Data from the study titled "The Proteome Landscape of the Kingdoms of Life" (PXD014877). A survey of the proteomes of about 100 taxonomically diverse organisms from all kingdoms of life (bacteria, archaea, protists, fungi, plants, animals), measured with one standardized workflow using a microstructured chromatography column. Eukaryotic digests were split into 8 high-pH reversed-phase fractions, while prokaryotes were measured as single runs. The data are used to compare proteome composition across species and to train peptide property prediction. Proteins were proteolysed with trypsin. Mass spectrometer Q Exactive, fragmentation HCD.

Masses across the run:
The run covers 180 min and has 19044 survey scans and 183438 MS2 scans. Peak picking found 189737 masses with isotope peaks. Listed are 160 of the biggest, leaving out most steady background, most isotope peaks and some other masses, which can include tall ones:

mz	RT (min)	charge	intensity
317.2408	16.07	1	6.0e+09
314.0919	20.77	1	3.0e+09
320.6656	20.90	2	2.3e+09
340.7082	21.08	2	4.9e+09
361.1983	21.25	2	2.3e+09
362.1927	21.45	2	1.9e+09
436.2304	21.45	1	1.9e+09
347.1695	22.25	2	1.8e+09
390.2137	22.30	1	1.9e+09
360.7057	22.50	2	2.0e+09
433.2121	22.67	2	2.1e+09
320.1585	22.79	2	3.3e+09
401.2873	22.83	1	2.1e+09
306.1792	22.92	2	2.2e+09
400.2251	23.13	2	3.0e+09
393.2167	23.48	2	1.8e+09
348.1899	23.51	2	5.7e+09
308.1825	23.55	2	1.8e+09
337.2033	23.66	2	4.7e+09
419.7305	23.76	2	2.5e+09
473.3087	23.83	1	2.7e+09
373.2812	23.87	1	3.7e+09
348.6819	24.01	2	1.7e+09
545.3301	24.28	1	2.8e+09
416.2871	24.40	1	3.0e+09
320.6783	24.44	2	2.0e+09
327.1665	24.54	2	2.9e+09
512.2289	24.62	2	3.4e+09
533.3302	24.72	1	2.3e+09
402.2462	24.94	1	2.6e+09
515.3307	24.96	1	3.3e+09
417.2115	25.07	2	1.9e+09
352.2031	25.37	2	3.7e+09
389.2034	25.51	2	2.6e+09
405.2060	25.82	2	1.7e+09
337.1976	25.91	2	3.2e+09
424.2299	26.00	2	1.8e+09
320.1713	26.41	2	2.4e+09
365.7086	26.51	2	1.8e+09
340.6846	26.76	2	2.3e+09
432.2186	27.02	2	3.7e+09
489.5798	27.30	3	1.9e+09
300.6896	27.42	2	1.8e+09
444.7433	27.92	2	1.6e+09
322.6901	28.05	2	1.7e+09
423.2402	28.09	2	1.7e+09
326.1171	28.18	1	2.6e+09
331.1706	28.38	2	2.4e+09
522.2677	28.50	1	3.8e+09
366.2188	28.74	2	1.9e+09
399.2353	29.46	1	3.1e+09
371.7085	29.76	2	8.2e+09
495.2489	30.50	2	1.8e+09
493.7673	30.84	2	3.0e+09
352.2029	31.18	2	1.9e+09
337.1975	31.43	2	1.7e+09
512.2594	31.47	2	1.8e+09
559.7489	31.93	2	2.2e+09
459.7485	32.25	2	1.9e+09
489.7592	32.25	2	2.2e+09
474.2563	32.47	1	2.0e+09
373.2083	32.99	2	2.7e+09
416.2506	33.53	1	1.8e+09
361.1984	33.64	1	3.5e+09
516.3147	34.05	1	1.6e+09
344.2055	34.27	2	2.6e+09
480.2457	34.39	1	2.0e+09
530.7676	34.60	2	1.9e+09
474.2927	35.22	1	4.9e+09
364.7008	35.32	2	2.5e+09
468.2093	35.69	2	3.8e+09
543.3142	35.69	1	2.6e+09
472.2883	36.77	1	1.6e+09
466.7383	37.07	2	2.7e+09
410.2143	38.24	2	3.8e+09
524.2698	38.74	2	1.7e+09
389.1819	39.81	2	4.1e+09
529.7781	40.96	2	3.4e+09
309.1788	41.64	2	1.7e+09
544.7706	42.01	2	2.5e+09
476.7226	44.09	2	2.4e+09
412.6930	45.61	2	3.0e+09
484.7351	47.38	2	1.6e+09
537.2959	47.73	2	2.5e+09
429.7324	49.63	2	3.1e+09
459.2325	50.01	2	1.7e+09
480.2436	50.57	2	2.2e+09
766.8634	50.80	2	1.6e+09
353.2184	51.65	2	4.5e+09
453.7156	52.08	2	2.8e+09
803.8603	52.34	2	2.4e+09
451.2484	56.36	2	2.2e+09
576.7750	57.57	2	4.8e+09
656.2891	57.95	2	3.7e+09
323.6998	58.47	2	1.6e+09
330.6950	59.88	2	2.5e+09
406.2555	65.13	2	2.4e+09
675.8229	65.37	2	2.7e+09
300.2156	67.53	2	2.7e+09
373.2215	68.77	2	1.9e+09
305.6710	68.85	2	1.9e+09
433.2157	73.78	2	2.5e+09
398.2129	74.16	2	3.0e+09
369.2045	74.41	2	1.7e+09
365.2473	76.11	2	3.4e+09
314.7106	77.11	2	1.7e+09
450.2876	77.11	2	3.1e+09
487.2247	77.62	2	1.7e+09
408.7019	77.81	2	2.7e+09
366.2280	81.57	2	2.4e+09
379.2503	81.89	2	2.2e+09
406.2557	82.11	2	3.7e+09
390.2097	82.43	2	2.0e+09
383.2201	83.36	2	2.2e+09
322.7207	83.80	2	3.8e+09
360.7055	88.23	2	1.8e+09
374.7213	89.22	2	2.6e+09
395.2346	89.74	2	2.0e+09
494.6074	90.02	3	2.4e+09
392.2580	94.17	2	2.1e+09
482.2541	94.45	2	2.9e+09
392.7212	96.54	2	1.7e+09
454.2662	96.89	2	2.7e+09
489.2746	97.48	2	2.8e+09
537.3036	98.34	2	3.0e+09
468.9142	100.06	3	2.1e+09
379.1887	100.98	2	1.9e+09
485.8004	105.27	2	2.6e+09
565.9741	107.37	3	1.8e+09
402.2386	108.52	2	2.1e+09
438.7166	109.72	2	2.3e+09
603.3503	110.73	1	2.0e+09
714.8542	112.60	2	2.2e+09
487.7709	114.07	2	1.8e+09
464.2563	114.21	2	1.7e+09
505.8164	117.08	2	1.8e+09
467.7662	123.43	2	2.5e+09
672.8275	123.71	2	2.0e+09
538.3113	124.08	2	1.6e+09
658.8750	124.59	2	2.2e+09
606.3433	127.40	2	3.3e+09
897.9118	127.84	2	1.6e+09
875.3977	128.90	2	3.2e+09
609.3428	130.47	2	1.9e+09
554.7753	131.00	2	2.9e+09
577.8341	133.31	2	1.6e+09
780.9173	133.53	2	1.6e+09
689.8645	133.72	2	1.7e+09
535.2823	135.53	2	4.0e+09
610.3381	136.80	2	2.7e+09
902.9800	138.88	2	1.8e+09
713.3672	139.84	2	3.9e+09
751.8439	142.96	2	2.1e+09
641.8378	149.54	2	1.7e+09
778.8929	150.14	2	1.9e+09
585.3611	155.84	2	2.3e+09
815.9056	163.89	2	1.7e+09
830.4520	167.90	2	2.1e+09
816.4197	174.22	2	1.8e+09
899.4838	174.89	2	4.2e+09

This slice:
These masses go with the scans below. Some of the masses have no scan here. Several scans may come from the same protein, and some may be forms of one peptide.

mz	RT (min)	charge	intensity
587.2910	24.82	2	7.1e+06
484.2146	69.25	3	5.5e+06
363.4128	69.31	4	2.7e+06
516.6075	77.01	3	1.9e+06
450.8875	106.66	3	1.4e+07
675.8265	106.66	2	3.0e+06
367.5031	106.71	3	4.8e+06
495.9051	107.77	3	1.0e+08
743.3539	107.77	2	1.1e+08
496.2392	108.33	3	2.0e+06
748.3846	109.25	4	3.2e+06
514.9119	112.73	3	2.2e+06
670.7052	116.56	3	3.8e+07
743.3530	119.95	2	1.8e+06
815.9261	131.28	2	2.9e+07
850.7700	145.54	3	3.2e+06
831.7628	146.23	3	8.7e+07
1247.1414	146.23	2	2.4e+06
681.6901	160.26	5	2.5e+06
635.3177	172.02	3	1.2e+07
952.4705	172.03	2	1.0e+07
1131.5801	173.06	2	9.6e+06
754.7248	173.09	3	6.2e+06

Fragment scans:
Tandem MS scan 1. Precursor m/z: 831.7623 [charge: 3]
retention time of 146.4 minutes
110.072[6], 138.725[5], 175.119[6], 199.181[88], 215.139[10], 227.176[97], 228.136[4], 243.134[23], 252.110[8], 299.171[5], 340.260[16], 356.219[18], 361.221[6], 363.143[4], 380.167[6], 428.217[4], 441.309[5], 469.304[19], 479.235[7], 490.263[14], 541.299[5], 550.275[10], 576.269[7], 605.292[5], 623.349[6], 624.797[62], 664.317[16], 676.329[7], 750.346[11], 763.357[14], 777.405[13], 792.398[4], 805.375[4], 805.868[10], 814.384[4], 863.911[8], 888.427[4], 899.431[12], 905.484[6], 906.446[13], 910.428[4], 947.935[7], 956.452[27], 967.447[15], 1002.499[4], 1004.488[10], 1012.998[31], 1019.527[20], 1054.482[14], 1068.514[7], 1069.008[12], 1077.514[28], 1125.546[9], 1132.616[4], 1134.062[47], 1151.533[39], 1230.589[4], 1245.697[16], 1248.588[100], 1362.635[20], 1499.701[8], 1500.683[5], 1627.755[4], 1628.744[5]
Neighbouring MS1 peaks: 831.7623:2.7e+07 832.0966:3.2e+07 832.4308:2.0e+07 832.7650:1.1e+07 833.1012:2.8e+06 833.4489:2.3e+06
Annotation:
175.119	y1+ +R
361.221	y3+ +VS
490.263	y4+ +E
605.292	y5+ +D
676.329	y6+ +A
763.357	y7+ +S
910.428	y8+ +F
967.447	y9+ +G
1054.482	y10+ +S
1151.533	y11+ +P
576.269	y11++
1248.588	y12+ +P
624.797	y12++
1362.635	y13+ +N
1499.701	y14+ +H
750.346	y14++
1627.755	y15+ +Q
814.384	y15++
863.911	y16++ +V
899.431	y17++ +A
956.452	y18++ +N
1012.998	y19++ +L
1077.514	y20++ +E
1134.062	y21++ +L
227.176	b2+ +LL
340.260	b3+ +L
469.304	b4+ +E
1245.697	b11+
623.349	b11++
1230.589	y12-H2O+
805.375	y15-H2O++
805.868	y15-NH3++
947.935	y18-NH3++
1004.488	y19-NH3++
1068.514	y20-H2O++
1069.008	y20-NH3++
1125.546	y21-NH3++
199.181	a2+
441.309	a4+
215.139	int LE-CO
228.136	int LN
243.134	int LE
252.110	int HN
299.171	int LNA
356.219	int LLE
380.167	int QHN
428.217	int ELNA
479.235	int VQHN
110.072	immonium H
What it could be: {"LLLELNAVQHNPPSGFSADEVSR": "99%"}
From: Paxillin (PXN, P49024)

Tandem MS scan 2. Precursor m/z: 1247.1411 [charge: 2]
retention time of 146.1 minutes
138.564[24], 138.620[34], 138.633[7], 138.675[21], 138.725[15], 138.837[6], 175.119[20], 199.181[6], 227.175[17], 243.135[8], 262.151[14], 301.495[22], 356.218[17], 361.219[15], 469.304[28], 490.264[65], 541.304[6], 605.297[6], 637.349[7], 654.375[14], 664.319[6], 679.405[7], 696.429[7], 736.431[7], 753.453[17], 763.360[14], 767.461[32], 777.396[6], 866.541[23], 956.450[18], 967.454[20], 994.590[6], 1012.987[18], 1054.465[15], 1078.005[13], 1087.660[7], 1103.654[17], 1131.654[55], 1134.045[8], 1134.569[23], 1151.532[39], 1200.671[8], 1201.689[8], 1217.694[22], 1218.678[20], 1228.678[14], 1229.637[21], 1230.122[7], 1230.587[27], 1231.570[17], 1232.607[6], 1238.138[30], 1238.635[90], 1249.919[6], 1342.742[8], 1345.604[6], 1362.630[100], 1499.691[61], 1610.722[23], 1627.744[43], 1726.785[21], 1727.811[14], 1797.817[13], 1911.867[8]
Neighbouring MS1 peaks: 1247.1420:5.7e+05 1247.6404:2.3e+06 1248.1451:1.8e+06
Same neutral mass as scan 1, in a different charge state and at about the same time. Shared peaks include scan 1's y10+, y11+, y13+, y14+, y15+, y18++, y19++ and y21++.
Annotation:
175.119	y1+ +R
262.151	y2+ +S
361.219	y3+ +V
490.264	y4+ +E
605.297	y5+ +D
763.360	y7+ +SA
967.454	y9+ +GF
1054.465	y10+ +S
1151.532	y11+ +P
1362.630	y13+ +NP
1499.691	y14+ +H
1627.744	y15+ +Q
1726.785	y16+ +V
1797.817	y17+ +A
1911.867	y18+ +N
956.450	y18++
1012.987	y19++ +L
1134.045	y21++ +LE
227.175	b2+ +LL
469.304	b4+ +LE
696.429	b6+ +LN
767.461	b7+ +A
866.541	b8+ +V
994.590	b9+ +Q
1131.654	b10+ +H
1342.742	b12+ +NP
1230.587	y12-H2O+
1231.570	y12-NH3+
1345.604	y13-NH3+
1610.722	y15-NH3+
679.405	b6-NH3+
1228.678	b11-NH3+
199.181	a2+
1103.654	a10+
1238.138	precursor-H2O++
1238.635	precursor-NH3++
243.135	int LE
356.218	int LLE
What it could be: {"LLLELNAVQHNPPSGFSADEVSR": "95%"}
From: Paxillin (PXN, P49024)

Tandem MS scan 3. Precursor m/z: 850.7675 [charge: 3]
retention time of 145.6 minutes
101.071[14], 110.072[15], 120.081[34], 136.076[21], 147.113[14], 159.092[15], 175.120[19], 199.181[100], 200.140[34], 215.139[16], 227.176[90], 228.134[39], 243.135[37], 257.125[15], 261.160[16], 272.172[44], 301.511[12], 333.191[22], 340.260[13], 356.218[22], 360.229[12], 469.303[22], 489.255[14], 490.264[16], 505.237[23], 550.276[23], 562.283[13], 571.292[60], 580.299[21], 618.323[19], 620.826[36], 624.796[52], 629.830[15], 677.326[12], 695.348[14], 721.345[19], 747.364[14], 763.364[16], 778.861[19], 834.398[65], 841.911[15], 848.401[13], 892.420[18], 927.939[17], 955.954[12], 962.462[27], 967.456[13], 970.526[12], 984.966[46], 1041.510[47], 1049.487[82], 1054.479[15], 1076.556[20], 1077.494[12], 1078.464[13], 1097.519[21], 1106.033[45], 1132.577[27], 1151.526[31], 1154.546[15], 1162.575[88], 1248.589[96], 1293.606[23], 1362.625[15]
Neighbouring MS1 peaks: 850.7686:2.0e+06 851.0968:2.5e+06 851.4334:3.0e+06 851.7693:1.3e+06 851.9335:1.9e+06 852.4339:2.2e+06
Against scan 2, this peptide measures about 57.01 Da heavier. The peaks in common include scan 2's b4+, y1+, y4+, y7+, y9+, y10+, y11+ and y13+. Shifted by that mass, divided by the ion's charge: scan 2's y18++ to 984.966, y19++ to 1041.510, y21++ to 1162.575.
Annotation:
175.120	y1+ +R
490.264	y4+ +EVS
763.364	y7+ +SAD
967.456	y9+ +GF
1054.479	y10+ +S
1151.526	y11+ +P
1248.589	y12+ +P
624.796	y12++
1362.625	y13+ +N
778.861	y14++ +H(cam)
892.420	y16++ +VQ
927.939	y17++ +A
984.966	y18++ +N
1041.510	y19++ +L
1106.033	y20++ +E
1162.575	y21++ +L
227.176	b2+ +LL
340.260	b3+ +L
469.303	b4+ +E
1097.519	y20-NH3++
199.181	a2+
200.140	int LN-CO
215.139	int LE-CO
228.134	int LN
243.135	int LE
356.218	int LLE
101.071	immonium Q
110.072	immonium H
120.081	immonium F
What it could be: {"LLLELNAVQH(cam)NPPSGFSADEVSR": "90%"}
From: Paxillin (PXN, P49024)

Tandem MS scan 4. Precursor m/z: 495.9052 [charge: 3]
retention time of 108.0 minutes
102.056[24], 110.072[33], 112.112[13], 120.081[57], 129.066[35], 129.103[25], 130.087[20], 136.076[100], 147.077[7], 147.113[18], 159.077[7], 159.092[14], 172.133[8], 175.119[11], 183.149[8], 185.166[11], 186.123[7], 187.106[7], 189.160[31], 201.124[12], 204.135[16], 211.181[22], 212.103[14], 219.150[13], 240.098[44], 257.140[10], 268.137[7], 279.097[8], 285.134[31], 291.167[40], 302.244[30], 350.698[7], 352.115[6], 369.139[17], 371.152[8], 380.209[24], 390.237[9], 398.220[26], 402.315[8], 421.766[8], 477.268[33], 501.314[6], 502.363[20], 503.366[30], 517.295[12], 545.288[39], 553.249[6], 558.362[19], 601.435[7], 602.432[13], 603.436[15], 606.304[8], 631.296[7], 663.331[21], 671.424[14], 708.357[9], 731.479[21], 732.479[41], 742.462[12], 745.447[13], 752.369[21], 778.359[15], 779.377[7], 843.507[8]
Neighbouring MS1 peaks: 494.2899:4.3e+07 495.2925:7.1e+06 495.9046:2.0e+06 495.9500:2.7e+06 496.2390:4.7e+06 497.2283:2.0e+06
Annotation:
147.113	y1+ +K
204.135	y2+ +G
291.167	y3+ +S
390.237	y4+ +V
477.268	y5+ +S
663.331	y7+ +GE
778.359	y8+ +D
285.134	b2+ +HF
398.220	b3+ +L
545.288	b4+ +F
708.357	b5+ +Y
129.103	y1-H2O+
130.087	y1-NH3+
186.123	y2-H2O+
187.106	y2-NH3+
380.209	b3-H2O+
257.140	a2+
517.295	a4+
279.097	int YD
102.056	immonium E
110.072	immonium H
120.081	immonium F
136.076	immonium Y
What it could be: {"HFLFYDGESVSGK": "99%"}
From: VPS26 retromer complex component A (VPS26A, A0A8V0ZRW8)

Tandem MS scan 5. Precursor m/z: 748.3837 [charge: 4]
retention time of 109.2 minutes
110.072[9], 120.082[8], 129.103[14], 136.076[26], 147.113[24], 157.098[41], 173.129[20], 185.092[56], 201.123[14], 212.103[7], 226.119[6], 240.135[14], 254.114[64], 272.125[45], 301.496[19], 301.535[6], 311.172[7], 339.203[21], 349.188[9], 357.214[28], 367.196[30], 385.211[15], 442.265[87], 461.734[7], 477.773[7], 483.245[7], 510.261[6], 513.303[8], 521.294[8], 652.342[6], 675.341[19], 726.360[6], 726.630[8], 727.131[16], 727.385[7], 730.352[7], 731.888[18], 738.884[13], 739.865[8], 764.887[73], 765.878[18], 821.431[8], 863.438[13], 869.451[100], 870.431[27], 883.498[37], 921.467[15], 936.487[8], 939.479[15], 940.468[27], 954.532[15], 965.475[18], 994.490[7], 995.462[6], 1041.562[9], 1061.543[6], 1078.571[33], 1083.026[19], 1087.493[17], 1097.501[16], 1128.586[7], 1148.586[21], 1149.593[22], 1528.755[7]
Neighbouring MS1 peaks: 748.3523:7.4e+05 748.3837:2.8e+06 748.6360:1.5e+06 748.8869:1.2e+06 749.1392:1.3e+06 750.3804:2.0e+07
Annotation:
147.113	y1+ +K
442.265	y4+ +PPT
513.303	y5+ +A
883.498	y9+
954.532	y10+ +A
477.773	y10++
1041.562	y11+ +S
521.294	y11++
1128.586	y12+ +S
1528.755	y16+
764.887	y16++
510.261	y16+++
821.431	y17++ +I
1148.586	y23++
869.451	y26+++ +PNV
726.630	y29++++ +PSL
185.092	b2+ +SP
272.125	b3+ +S
385.211	b4+ +L
675.341	b13++
731.888	b14++ +I
1083.026	b22++
129.103	y1-H2O+
254.114	b3-H2O+
367.196	b4-H2O+
157.098	a2+
357.214	a4+
173.129	int SL-CO
201.123	int SL
212.103	int PN
240.135	int AAP
311.172	int PNV
110.072	immonium H
136.076	immonium Y
What it could be: {"SPSLPNVTGPHYVIPESSSSAGGK(cam)AAPPTK": "35%"}
From: Paxillin (PXN, P49024), if the peptide is right

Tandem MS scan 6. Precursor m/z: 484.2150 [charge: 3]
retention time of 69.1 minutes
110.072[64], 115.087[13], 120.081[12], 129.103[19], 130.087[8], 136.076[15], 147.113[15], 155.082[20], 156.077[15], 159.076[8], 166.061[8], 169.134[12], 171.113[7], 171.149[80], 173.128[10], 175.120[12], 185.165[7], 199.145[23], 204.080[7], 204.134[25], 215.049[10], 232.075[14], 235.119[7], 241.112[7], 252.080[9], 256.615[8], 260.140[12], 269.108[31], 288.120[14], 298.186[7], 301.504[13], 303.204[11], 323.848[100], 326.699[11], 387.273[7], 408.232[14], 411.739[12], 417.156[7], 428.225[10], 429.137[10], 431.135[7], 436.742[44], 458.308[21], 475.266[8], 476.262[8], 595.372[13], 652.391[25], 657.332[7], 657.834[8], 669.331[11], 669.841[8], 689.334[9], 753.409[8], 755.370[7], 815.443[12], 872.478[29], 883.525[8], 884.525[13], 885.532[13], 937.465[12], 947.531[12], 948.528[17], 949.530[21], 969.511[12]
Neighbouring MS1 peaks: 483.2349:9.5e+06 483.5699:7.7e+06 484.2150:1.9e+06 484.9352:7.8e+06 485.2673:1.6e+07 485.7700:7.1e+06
Annotation: no ion series assigned
What it could be: no reliable match

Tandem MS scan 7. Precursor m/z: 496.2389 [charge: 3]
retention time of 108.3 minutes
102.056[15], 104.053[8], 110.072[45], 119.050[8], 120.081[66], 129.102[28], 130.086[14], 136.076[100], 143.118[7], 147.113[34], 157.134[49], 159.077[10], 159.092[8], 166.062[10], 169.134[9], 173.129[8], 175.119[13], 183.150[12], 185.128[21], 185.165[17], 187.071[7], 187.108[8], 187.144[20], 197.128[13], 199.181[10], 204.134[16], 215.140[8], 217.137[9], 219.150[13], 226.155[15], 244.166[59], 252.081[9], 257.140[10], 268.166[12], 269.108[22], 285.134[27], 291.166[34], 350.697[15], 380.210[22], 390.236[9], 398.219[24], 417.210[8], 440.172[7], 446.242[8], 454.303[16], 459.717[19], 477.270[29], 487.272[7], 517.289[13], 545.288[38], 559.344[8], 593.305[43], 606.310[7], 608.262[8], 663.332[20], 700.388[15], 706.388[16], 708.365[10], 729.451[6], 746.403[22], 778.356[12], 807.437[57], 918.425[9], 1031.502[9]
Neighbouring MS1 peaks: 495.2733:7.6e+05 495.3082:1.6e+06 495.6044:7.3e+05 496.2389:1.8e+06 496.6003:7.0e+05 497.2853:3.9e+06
Annotation:
147.113	y1+ +K
204.134	y2+ +G
291.166	y3+ +S
390.236	y4+ +V
477.270	y5+ +S
606.310	y6+ +E
663.332	y7+ +G
778.356	y8+ +D
285.134	b2+ +HF
398.219	b3+ +L
545.288	b4+ +F
129.102	y1-H2O+
130.086	y1-NH3+
187.108	y2-NH3+
380.210	b3-H2O+
257.140	a2+
159.077	int GE-CO
187.071	int GE
102.056	immonium E
110.072	immonium H
120.081	immonium F
136.076	immonium Y
What it could be: {"HFLFYDGESVSGK selected as M+1": "99%"}
From: VPS26 retromer complex component A (VPS26A, A0A8V0ZRW8)

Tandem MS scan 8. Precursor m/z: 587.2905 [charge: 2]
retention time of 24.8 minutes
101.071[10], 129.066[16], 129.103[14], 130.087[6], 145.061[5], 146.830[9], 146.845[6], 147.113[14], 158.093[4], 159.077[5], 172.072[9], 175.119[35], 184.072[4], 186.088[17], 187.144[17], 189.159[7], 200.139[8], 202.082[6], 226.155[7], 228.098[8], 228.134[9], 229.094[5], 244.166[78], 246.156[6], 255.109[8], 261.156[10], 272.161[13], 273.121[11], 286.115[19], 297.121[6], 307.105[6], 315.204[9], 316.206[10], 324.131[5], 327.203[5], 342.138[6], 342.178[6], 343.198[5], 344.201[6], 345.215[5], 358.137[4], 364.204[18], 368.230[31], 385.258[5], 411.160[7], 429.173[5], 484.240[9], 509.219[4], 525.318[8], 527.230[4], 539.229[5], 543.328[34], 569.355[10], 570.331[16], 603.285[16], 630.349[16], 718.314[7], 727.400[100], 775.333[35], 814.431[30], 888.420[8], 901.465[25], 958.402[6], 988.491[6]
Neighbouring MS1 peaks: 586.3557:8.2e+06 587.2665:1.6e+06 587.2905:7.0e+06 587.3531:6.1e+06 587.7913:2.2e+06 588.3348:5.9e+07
Annotation:
147.113	y1+ +K
244.166	y2+ +P
345.215	y3+ +T
630.349	y6+ +PST
727.400	y7+ +P
364.204	y7++
814.431	y8+ +S
901.465	y9+ +S
988.491	y10+ +S
129.066	b2+ +AG
186.088	b3+ +G
273.121	b4+ +S
129.103	y1-H2O+
130.087	y1-NH3+
226.155	y2-H2O+
327.203	y3-H2O+
255.109	b4-H2O+
342.138	b5-H2O+
429.173	b6-H2O+
101.071	a2+
158.093	a3+
145.061	int GS
184.072	int GGS-H2O
202.082	int GGS
484.240	int PPSTT
What it could be: {"AGGSSSPPSTTPK": "99%"}
From: Paxillin (PXN, P49024)

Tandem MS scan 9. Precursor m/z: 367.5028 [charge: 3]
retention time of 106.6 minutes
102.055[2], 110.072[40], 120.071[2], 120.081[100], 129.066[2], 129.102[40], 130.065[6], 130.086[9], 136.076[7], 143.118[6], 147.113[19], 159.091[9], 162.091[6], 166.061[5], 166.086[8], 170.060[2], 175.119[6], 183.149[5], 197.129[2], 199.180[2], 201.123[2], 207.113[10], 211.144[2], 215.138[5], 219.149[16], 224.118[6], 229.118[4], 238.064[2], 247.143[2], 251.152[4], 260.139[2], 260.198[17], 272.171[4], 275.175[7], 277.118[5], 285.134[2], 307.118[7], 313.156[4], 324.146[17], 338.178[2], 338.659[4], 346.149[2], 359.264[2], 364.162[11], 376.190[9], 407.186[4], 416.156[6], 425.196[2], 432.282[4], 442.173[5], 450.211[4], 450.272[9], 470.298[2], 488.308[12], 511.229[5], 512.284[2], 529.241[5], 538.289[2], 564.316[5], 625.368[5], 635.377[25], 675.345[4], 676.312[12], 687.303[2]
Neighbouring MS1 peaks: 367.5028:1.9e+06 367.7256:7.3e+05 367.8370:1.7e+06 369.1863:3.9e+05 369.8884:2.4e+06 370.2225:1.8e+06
Annotation:
166.086	y1+ +F
313.156	y2+ +F
450.211	y3+ +H
676.312	y5+ +PE
338.659	y5++
407.186	y6++ +H
425.196	b3+ +TWH
260.139	a2+
364.162	int HPE
511.229	int PEHF
102.055	immonium E
110.072	immonium H
120.081	immonium F
159.091	immonium W
What it could be: {"TWHPEHFF": "70%"}
From: Paxillin (PXN, P49024) (or a close relative), if the peptide is right

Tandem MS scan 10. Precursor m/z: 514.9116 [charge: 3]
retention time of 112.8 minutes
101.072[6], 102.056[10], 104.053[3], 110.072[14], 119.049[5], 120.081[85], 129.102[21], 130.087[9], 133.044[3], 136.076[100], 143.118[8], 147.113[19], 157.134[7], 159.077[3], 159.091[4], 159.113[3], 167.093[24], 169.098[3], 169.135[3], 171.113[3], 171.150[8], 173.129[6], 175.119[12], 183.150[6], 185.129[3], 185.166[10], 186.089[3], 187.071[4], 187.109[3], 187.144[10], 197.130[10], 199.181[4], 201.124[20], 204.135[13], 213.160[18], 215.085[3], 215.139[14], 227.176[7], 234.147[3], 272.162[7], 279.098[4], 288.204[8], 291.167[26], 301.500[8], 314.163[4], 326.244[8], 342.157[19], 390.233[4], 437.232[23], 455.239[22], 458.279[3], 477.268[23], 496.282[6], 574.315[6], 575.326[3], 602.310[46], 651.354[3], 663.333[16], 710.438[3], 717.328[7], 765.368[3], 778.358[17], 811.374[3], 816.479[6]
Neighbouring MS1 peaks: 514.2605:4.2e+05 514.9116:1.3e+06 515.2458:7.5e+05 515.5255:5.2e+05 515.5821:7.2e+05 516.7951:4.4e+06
Annotation:
147.113	y1+ +K
204.135	y2+ +G
291.167	y3+ +S
390.233	y4+ +V
477.268	y5+ +S
663.333	y7+ +GE
778.358	y8+ +D
342.157	b2+ +H(cam)F
455.239	b3+ +L
602.310	b4+ +F
765.368	b5+ +Y
129.102	y1-H2O+
130.087	y1-NH3+
187.109	y2-NH3+
437.232	b3-H2O+
167.093	a1+
314.163	a2+
574.315	a4+
159.077	int GE-CO
187.071	int GE
279.098	int YD
102.056	immonium E
110.072	immonium H
120.081	immonium F
136.076	immonium Y
What it could be: {"H(cam)FLFYDGESVSGK": "40%", "(cam)-HFLFYDGESVSGK": "30%"}
The fragments leave the site open.
From: VPS26 retromer complex component A (VPS26A, A0A8V0ZRW8), if the peptide is right

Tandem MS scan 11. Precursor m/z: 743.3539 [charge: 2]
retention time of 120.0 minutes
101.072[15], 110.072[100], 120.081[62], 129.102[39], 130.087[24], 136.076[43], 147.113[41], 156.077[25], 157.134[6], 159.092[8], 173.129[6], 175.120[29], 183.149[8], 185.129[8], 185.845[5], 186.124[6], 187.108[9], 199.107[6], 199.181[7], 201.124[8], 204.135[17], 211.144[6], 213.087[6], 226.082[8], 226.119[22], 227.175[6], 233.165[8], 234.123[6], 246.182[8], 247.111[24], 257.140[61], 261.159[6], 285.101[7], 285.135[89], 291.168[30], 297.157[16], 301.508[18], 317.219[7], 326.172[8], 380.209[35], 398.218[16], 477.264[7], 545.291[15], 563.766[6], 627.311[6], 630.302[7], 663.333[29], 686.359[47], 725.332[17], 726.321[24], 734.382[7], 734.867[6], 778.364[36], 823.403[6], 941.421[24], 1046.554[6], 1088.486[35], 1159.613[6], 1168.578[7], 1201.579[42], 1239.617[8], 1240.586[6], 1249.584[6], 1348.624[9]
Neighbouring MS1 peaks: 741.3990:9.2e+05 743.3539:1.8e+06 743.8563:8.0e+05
Same neutral mass as scan 4, in a different charge state, but 12 min later. Recurring here: that scan's b3+, b4+, y1+, y2+, y3+, y5+, y7+ and y8+.
Annotation:
147.113	y1+ +K
204.135	y2+ +G
291.168	y3+ +S
477.264	y5+ +SV
663.333	y7+ +GE
778.364	y8+ +D
941.421	y9+ +Y
1088.486	y10+ +F
1201.579	y11+ +L
1348.624	y12+ +F
285.135	b2+ +HF
398.218	b3+ +L
545.291	b4+ +F
129.102	y1-H2O+
130.087	y1-NH3+
186.124	y2-H2O+
187.108	y2-NH3+
380.209	b3-H2O+
257.140	a2+
233.165	int FL-CO
261.159	int FL
110.072	immonium H
120.081	immonium F
136.076	immonium Y
What it could be: {"HFLFYDGESVSGK": "99%"}
From: VPS26 retromer complex component A (VPS26A, A0A8V0ZRW8)

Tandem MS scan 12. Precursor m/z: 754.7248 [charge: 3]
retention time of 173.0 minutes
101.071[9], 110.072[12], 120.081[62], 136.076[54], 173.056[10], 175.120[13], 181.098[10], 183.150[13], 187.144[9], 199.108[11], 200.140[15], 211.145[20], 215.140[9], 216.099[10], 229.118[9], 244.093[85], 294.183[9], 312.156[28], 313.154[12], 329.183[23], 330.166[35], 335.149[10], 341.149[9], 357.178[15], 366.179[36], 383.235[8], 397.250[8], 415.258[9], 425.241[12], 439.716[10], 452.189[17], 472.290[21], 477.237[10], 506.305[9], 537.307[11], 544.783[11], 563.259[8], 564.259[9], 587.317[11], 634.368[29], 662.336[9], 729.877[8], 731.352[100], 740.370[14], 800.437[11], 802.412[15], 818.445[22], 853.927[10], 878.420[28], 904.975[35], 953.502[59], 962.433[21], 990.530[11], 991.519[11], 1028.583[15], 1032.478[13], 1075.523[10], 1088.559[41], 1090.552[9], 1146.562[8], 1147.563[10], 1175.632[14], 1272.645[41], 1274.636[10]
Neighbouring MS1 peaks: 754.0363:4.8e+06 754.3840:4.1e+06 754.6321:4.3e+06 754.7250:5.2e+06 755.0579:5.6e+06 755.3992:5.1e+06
Annotation:
175.120	y1+ +R
335.149	y2+ +C(cam)
563.259	y4+ +VE
731.352	y6+ +PA
366.179	y6++
878.420	y7+ +F
439.716	y7++
1088.559	y9+ +PL
544.783	y9++
1272.645	y11+ +PS
904.975	y16++
953.502	y17++ +P
173.056	b2+ +GD
244.093	b3+ +A
357.178	b4+ +L
990.530	b10+
216.099	a3+
329.183	a4+
181.098	int PT-H2O
183.150	int LP-CO
187.144	int TL-CO
199.108	int PT
211.145	int LP
215.140	int TL
229.118	int VE
313.154	int QPS
537.307	int PPTLQ
101.071	immonium Q
120.081	immonium F
What it could be: {"GDALPPPTLQPSPLFPAVEC(cam)R": "99%"}
From: RNA polymerase III subunit GL (POLR3GL, A0A8V1AHI5)

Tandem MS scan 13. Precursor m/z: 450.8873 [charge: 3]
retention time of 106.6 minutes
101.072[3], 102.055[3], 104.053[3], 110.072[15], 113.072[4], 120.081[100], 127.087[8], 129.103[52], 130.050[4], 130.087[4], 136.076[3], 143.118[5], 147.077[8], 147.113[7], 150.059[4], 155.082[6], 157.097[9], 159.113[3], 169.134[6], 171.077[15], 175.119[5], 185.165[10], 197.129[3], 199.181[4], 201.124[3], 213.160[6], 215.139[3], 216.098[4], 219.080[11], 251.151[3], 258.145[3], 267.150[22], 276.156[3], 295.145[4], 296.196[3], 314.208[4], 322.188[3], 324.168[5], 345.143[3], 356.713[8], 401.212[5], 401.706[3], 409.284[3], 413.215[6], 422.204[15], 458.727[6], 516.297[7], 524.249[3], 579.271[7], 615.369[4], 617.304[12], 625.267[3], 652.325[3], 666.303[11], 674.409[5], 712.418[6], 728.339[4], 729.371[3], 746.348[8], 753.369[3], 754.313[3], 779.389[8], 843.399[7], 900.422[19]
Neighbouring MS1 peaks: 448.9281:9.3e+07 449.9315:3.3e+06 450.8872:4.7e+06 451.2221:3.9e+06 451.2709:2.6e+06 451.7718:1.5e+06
Annotation:
147.113	y1+ +K
276.156	y2+ +E
413.215	y3+ +H
617.304	y5+ +GF
746.348	y6+ +E
843.399	y7+ +P
422.204	y7++
900.422	y8+ +G
524.249	y9++ +F
157.097	b2+ +GV
130.087	y1-NH3+
258.145	y2-H2O+
728.339	y6-H2O+
129.103	a2+
127.087	int GP-CO
155.082	int GP
267.150	int FF-CO
295.145	int FF
102.055	immonium E
110.072	immonium H
120.081	immonium F
What it could be: {"GVFFGPEGFHEK": "99%"}
From: Paxillin (PXN, P49024)

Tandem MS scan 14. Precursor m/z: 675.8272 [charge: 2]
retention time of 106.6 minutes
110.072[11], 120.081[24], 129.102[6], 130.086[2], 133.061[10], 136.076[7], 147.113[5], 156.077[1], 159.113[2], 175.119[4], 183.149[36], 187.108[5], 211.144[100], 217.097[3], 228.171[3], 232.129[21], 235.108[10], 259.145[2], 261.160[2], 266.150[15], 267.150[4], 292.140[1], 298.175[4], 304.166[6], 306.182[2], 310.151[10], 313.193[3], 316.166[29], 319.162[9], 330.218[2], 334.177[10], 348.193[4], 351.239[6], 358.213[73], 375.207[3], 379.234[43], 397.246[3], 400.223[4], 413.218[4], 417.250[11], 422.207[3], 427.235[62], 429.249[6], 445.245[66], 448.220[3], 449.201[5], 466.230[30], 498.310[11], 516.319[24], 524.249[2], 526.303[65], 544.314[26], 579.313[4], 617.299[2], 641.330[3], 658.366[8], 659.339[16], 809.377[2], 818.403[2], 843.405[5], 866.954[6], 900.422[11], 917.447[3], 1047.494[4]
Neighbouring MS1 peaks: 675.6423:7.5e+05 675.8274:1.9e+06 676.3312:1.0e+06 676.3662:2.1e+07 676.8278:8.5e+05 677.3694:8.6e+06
The same neutral mass as scan 13, at another charge and at about the same time. Shared peaks include scan 13's y1+, y3+, y5+, y7+, y7++, y8+ and y9++.
Annotation:
147.113	y1+ +K
413.218	y3+ +HE
617.299	y5+ +GF
843.405	y7+ +PE
422.207	y7++
900.422	y8+ +G
1047.494	y9+ +F
524.249	y9++
304.166	b3+ +GVF
130.086	y1-NH3+
129.102	a2+
110.072	immonium H
120.081	immonium F
What it could be: {"GVFFGPEGFHEK": "75%"}
From: Paxillin (PXN, P49024), if the peptide is right

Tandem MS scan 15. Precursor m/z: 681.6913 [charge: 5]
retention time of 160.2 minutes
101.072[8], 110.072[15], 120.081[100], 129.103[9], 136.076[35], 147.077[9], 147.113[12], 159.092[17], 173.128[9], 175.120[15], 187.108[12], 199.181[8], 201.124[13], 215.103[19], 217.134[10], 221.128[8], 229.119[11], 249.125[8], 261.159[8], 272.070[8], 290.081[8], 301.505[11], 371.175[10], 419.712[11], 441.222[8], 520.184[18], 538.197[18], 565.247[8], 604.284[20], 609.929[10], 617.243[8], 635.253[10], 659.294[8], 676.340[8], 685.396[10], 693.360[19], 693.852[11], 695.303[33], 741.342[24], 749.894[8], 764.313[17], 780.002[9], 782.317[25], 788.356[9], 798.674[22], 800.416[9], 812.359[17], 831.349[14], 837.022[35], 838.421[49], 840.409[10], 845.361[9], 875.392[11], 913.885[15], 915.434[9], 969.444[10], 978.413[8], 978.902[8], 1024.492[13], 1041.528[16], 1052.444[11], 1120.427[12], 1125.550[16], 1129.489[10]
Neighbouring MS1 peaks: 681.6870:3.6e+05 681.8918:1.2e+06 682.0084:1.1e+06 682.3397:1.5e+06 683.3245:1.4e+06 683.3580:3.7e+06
Annotation:
175.120	y1+ +R
441.222	y3+ +HE
604.284	y4+ +Y
741.342	y5+ +H
371.175	y5++
840.409	y6+ +V
969.444	y7+ +E
1129.489	y8+ +C(cam)
565.247	y8++
695.303	y10++ +PY
845.361	y13++ +DGQ
913.885	y14++ +H
978.413	y15++ +E
798.674	y19+++
837.022	y20+++ +N(deam)
290.081	b2+ +EC(cam)
538.197	b4+ +FT
635.253	b5+ +P
782.317	b6+ +F
272.070	b2-H2O+
520.184	b4-H2O+
617.243	b5-H2O+
764.313	b6-H2O+
201.124	int IN(deam)-CO
221.128	int FT-CO
229.119	int IN(deam)
249.125	int FT
261.159	int FI
101.072	immonium Q
110.072	immonium H
120.081	immonium F
136.076	immonium Y
What it could be: {"EC(cam)FTPFIN(deam)GSFFEHDGQPYC(cam)EVHYHER selected as M+1": "85%", "EC(cam)FTPFINGSFFEHDGQPYC(cam)EVHYHER selected as M+2": "5%"}
A deamidated peptide is hard to tell from a heavier isotope of the unmodified one.
From: Paxillin (PXN, P49024)

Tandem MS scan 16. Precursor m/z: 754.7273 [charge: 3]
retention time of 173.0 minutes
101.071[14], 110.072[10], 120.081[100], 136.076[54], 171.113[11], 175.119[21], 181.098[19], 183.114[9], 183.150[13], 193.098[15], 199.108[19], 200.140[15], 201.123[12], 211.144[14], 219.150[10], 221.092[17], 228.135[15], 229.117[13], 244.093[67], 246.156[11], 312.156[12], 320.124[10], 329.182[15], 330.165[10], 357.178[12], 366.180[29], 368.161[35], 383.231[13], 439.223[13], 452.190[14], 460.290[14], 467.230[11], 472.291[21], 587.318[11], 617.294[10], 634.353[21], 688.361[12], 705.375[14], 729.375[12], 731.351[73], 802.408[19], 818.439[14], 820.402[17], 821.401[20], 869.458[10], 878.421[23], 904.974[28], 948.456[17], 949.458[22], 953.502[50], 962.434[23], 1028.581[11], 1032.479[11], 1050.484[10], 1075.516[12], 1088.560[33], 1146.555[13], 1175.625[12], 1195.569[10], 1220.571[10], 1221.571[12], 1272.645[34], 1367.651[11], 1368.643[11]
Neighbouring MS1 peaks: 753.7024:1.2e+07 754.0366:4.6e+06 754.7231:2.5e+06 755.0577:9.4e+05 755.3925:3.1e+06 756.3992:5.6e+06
The same precursor as scan 12 and at about the same time. The peaks in common include scan 12's y1+, y6+, y6++, y7+, y9+, y11+, y16++ and y17++.
Annotation:
175.119	y1+ +R
731.351	y6+
366.180	y6++
878.421	y7+ +F
1088.560	y9+ +PL
1272.645	y11+ +PS
904.974	y16++
953.502	y17++ +P
244.093	b3+ +GDA
357.178	b4+ +L
329.182	a4+
634.353	int PPPTLQ
101.071	immonium Q
120.081	immonium F
What it could be: {"GDALPPPTLQPSPLFPAVEC(cam)R": "90%"}
From: RNA polymerase III subunit GL (POLR3GL, A0A8V1AHI5)
Probable second peptide in the scan: GYFVQPTVFGDVQDNMTIAR (3+, m/z 753.37): b2+ 221.092, y2+ 246.156, b3+ 368.161, y4+ 460.290, b4+ 467.230, y6+ 705.375, y7+ 820.402, y8+ 948.456

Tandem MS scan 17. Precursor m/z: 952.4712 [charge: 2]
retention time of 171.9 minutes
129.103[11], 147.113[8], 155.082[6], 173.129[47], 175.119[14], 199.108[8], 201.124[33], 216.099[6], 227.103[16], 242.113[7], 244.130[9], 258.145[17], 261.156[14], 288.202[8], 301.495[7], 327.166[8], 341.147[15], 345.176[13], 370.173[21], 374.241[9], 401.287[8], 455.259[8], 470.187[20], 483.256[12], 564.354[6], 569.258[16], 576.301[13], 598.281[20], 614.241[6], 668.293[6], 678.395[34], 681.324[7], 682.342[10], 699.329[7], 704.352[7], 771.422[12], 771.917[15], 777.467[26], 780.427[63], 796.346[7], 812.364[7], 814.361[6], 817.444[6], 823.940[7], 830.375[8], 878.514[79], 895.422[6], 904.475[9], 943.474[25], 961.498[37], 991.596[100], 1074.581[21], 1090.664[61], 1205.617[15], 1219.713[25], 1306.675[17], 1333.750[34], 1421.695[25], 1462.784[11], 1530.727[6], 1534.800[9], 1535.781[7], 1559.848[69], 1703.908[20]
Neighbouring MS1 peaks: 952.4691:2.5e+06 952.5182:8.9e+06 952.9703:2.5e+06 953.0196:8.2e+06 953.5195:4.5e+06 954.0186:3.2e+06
Annotation:
147.113	y1+ +K
261.156	y2+ +N
374.241	y3+ +L
576.301	y5+ +SD
704.352	y6+ +Q
817.444	y7+ +L
904.475	y8+ +S
961.498	y9+ +G
1074.581	y10+ +L
1205.617	y11+ +M
1306.675	y12+ +T
1421.695	y13+ +D
1534.800	y14+ +L
155.082	b2+ +PG
242.113	b3+ +S
370.173	b4+ +Q
483.256	b5+ +L
598.281	b6+ +D
699.329	b7+ +T
830.375	b8+ +M
1530.727	b15+
129.103	y1-H2O+
244.130	y2-NH3+
681.324	b7-H2O+
812.364	b8-H2O+
455.259	a5+
258.145	int LGS
What it could be: {"PGSQLDTMLGSLQSDLNK": "99%"}
From: Paxillin (PXN, P49024)

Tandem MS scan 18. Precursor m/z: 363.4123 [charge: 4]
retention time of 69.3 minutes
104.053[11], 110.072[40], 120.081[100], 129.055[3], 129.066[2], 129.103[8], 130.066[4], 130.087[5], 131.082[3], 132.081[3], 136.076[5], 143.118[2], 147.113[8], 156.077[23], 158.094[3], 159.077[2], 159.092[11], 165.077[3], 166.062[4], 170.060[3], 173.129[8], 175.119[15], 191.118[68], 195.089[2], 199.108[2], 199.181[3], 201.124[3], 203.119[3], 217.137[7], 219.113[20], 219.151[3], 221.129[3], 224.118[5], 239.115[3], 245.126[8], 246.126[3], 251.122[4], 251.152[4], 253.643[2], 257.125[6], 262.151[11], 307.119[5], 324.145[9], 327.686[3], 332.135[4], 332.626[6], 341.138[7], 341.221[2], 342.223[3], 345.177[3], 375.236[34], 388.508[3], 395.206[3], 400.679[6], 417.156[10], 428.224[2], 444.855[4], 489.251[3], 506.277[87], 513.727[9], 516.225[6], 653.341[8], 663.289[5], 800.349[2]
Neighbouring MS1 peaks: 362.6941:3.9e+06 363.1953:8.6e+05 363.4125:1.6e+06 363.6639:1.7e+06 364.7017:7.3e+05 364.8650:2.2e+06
Annotation:
156.077	y1+ +H
257.125	y2+ +T
129.066	y2++
417.156	y3+ +C(cam)
516.225	y4+ +V
663.289	y5+ +F
800.349	y6+ +H
400.679	y6++
513.727	y8++ +PE
388.508	y9+++ +H
239.115	y2-H2O+
110.072	immonium H
120.081	immonium F
159.092	immonium W
What it could be: {"TWHPEHFVC(cam)TH": "95%"}
From: Paxillin (PXN, P49024)

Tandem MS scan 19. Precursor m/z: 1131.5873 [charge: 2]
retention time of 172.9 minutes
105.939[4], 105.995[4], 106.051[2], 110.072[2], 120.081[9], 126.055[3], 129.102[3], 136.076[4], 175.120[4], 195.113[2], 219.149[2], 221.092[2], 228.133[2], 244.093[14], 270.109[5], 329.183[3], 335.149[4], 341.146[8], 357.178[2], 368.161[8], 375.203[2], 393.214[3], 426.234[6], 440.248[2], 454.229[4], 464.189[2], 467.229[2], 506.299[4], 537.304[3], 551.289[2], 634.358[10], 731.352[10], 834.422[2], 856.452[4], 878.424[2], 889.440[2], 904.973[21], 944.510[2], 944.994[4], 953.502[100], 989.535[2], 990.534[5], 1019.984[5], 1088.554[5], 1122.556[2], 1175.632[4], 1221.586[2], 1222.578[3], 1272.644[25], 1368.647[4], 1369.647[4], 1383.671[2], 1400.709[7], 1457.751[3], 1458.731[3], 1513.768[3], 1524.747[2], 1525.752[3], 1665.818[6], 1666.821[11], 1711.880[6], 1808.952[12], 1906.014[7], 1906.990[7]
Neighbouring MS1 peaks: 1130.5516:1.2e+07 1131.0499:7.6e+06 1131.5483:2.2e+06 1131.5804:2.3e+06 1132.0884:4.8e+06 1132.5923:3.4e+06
The same neutral mass as scan 16, in a different charge state and at about the same time. Recurring here: that scan's b4+, y1+, y6+, y7+, y9+, y11+, y16++ and y17++.
Annotation:
175.120	y1+ +R
335.149	y2+ +C(cam)
464.189	y3+ +E
731.352	y6+ +PAV
878.424	y7+ +F
1088.554	y9+ +PL
1272.644	y11+ +PS
1400.709	y12+ +Q
1513.768	y13+ +L
1711.880	y15+ +PT
856.452	y15++
1808.952	y16+ +P
904.973	y16++
1906.014	y17+ +P
953.502	y17++
244.093	b3+ +GDA
357.178	b4+ +L
454.229	b5+ +P
551.289	b6+ +P
990.534	b10+
1383.671	y12-NH3+
944.510	y17-H2O++
944.994	y17-NH3++
329.183	a4+
426.234	a5+
1122.556	precursor-H2O++
195.113	int PP
393.214	int PPPT
440.248	int PTLQ
506.299	int PPPTL
537.304	int PPTLQ
634.358	int PPPTLQ
120.081	immonium F
What it could be: {"GDALPPPTLQPSPLFPAVEC(cam)R": "99%"}
From: RNA polymerase III subunit GL (POLR3GL, A0A8V1AHI5)

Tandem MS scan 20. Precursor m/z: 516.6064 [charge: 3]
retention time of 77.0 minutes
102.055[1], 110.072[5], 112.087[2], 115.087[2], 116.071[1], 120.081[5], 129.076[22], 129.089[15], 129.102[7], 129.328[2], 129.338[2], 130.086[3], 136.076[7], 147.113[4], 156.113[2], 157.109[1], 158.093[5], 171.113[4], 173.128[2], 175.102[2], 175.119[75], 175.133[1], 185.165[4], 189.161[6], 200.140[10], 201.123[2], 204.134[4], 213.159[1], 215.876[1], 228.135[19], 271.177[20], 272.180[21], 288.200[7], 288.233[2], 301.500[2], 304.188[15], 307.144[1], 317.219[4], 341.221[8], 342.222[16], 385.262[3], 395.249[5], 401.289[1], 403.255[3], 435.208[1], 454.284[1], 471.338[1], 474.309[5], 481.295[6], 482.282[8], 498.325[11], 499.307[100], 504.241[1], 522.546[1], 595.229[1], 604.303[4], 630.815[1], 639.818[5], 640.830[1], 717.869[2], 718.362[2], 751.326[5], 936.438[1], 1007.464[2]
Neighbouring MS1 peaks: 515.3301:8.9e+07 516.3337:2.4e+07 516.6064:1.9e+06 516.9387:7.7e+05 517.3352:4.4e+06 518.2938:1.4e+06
Annotation:
147.113	y1+ +K
307.144	y2+ +C(cam)
435.208	y4+ +GA
595.229	y5+ +C(cam)
751.326	y7+ +GV
936.438	y8+ +K(cam)
1007.464	y9+ +A
504.241	y9++
604.303	y11++ +TV
639.818	y12++ +A
717.869	y14++ +GV
171.113	b2+ +LG
341.221	b4+ +VA
129.102	y1-H2O+
130.086	y1-NH3+
630.815	y12-H2O++
What it could be: {"LGVATVAK(cam)GVC(cam)GAC(cam)K": "40%"}
From: Paxillin (PXN, P49024), if the peptide is right

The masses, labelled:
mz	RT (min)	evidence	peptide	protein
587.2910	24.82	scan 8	AGGSSSPPSTTPK	PXN
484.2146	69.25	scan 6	no label	-
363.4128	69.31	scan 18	TWHPEHFVC(cam)TH	PXN
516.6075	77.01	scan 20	LGVATVAK(cam)GVC(cam)GAC(cam)K (only a guess)	PXN, if the peptide is right
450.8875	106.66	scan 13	GVFFGPEGFHEK	PXN
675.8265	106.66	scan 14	GVFFGPEGFHEK (uncertain)	PXN, if the peptide is right
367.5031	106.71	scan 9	TWHPEHFF (uncertain)	PXN (or a close relative), if the peptide is right
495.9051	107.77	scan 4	HFLFYDGESVSGK	VPS26A
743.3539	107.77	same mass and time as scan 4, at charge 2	HFLFYDGESVSGK	VPS26A
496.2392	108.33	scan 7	HFLFYDGESVSGK selected as M+1	VPS26A
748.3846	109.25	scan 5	SPSLPNVTGPHYVIPESSSSAGGK(cam)AAPPTK (only a guess)	PXN, if the peptide is right
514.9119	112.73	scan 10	H(cam)FLFYDGESVSGK (only a guess)	VPS26A, if the peptide is right
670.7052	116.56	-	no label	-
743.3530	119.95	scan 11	HFLFYDGESVSGK	VPS26A
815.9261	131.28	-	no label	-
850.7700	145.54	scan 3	LLLELNAVQH(cam)NPPSGFSADEVSR	PXN
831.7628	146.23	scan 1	LLLELNAVQHNPPSGFSADEVSR	PXN
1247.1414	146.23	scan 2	LLLELNAVQHNPPSGFSADEVSR	PXN
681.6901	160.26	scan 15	EC(cam)FTPFIN(deam)GSFFEHDGQPYC(cam)EVHYHER selected as M+1	PXN
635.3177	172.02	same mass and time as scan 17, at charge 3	PGSQLDTMLGSLQSDLNK	PXN
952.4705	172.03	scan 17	PGSQLDTMLGSLQSDLNK	PXN
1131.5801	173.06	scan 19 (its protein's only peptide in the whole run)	GDALPPPTLQPSPLFPAVEC(cam)R	POLR3GL (rests on one peptide)
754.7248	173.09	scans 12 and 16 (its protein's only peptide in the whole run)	GDALPPPTLQPSPLFPAVEC(cam)R	POLR3GL (rests on one peptide)

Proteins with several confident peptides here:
- Scans 1, 2, 3, 8, 13, 15, 17 and 18: 6 peptides of Paxillin (PXN, P49024). These scans cover residues 148-170, 285-315, 344-354, 415-426 and 472-498 of its 559 residues. Scans 5, 9, 14 and 20 may belong here too.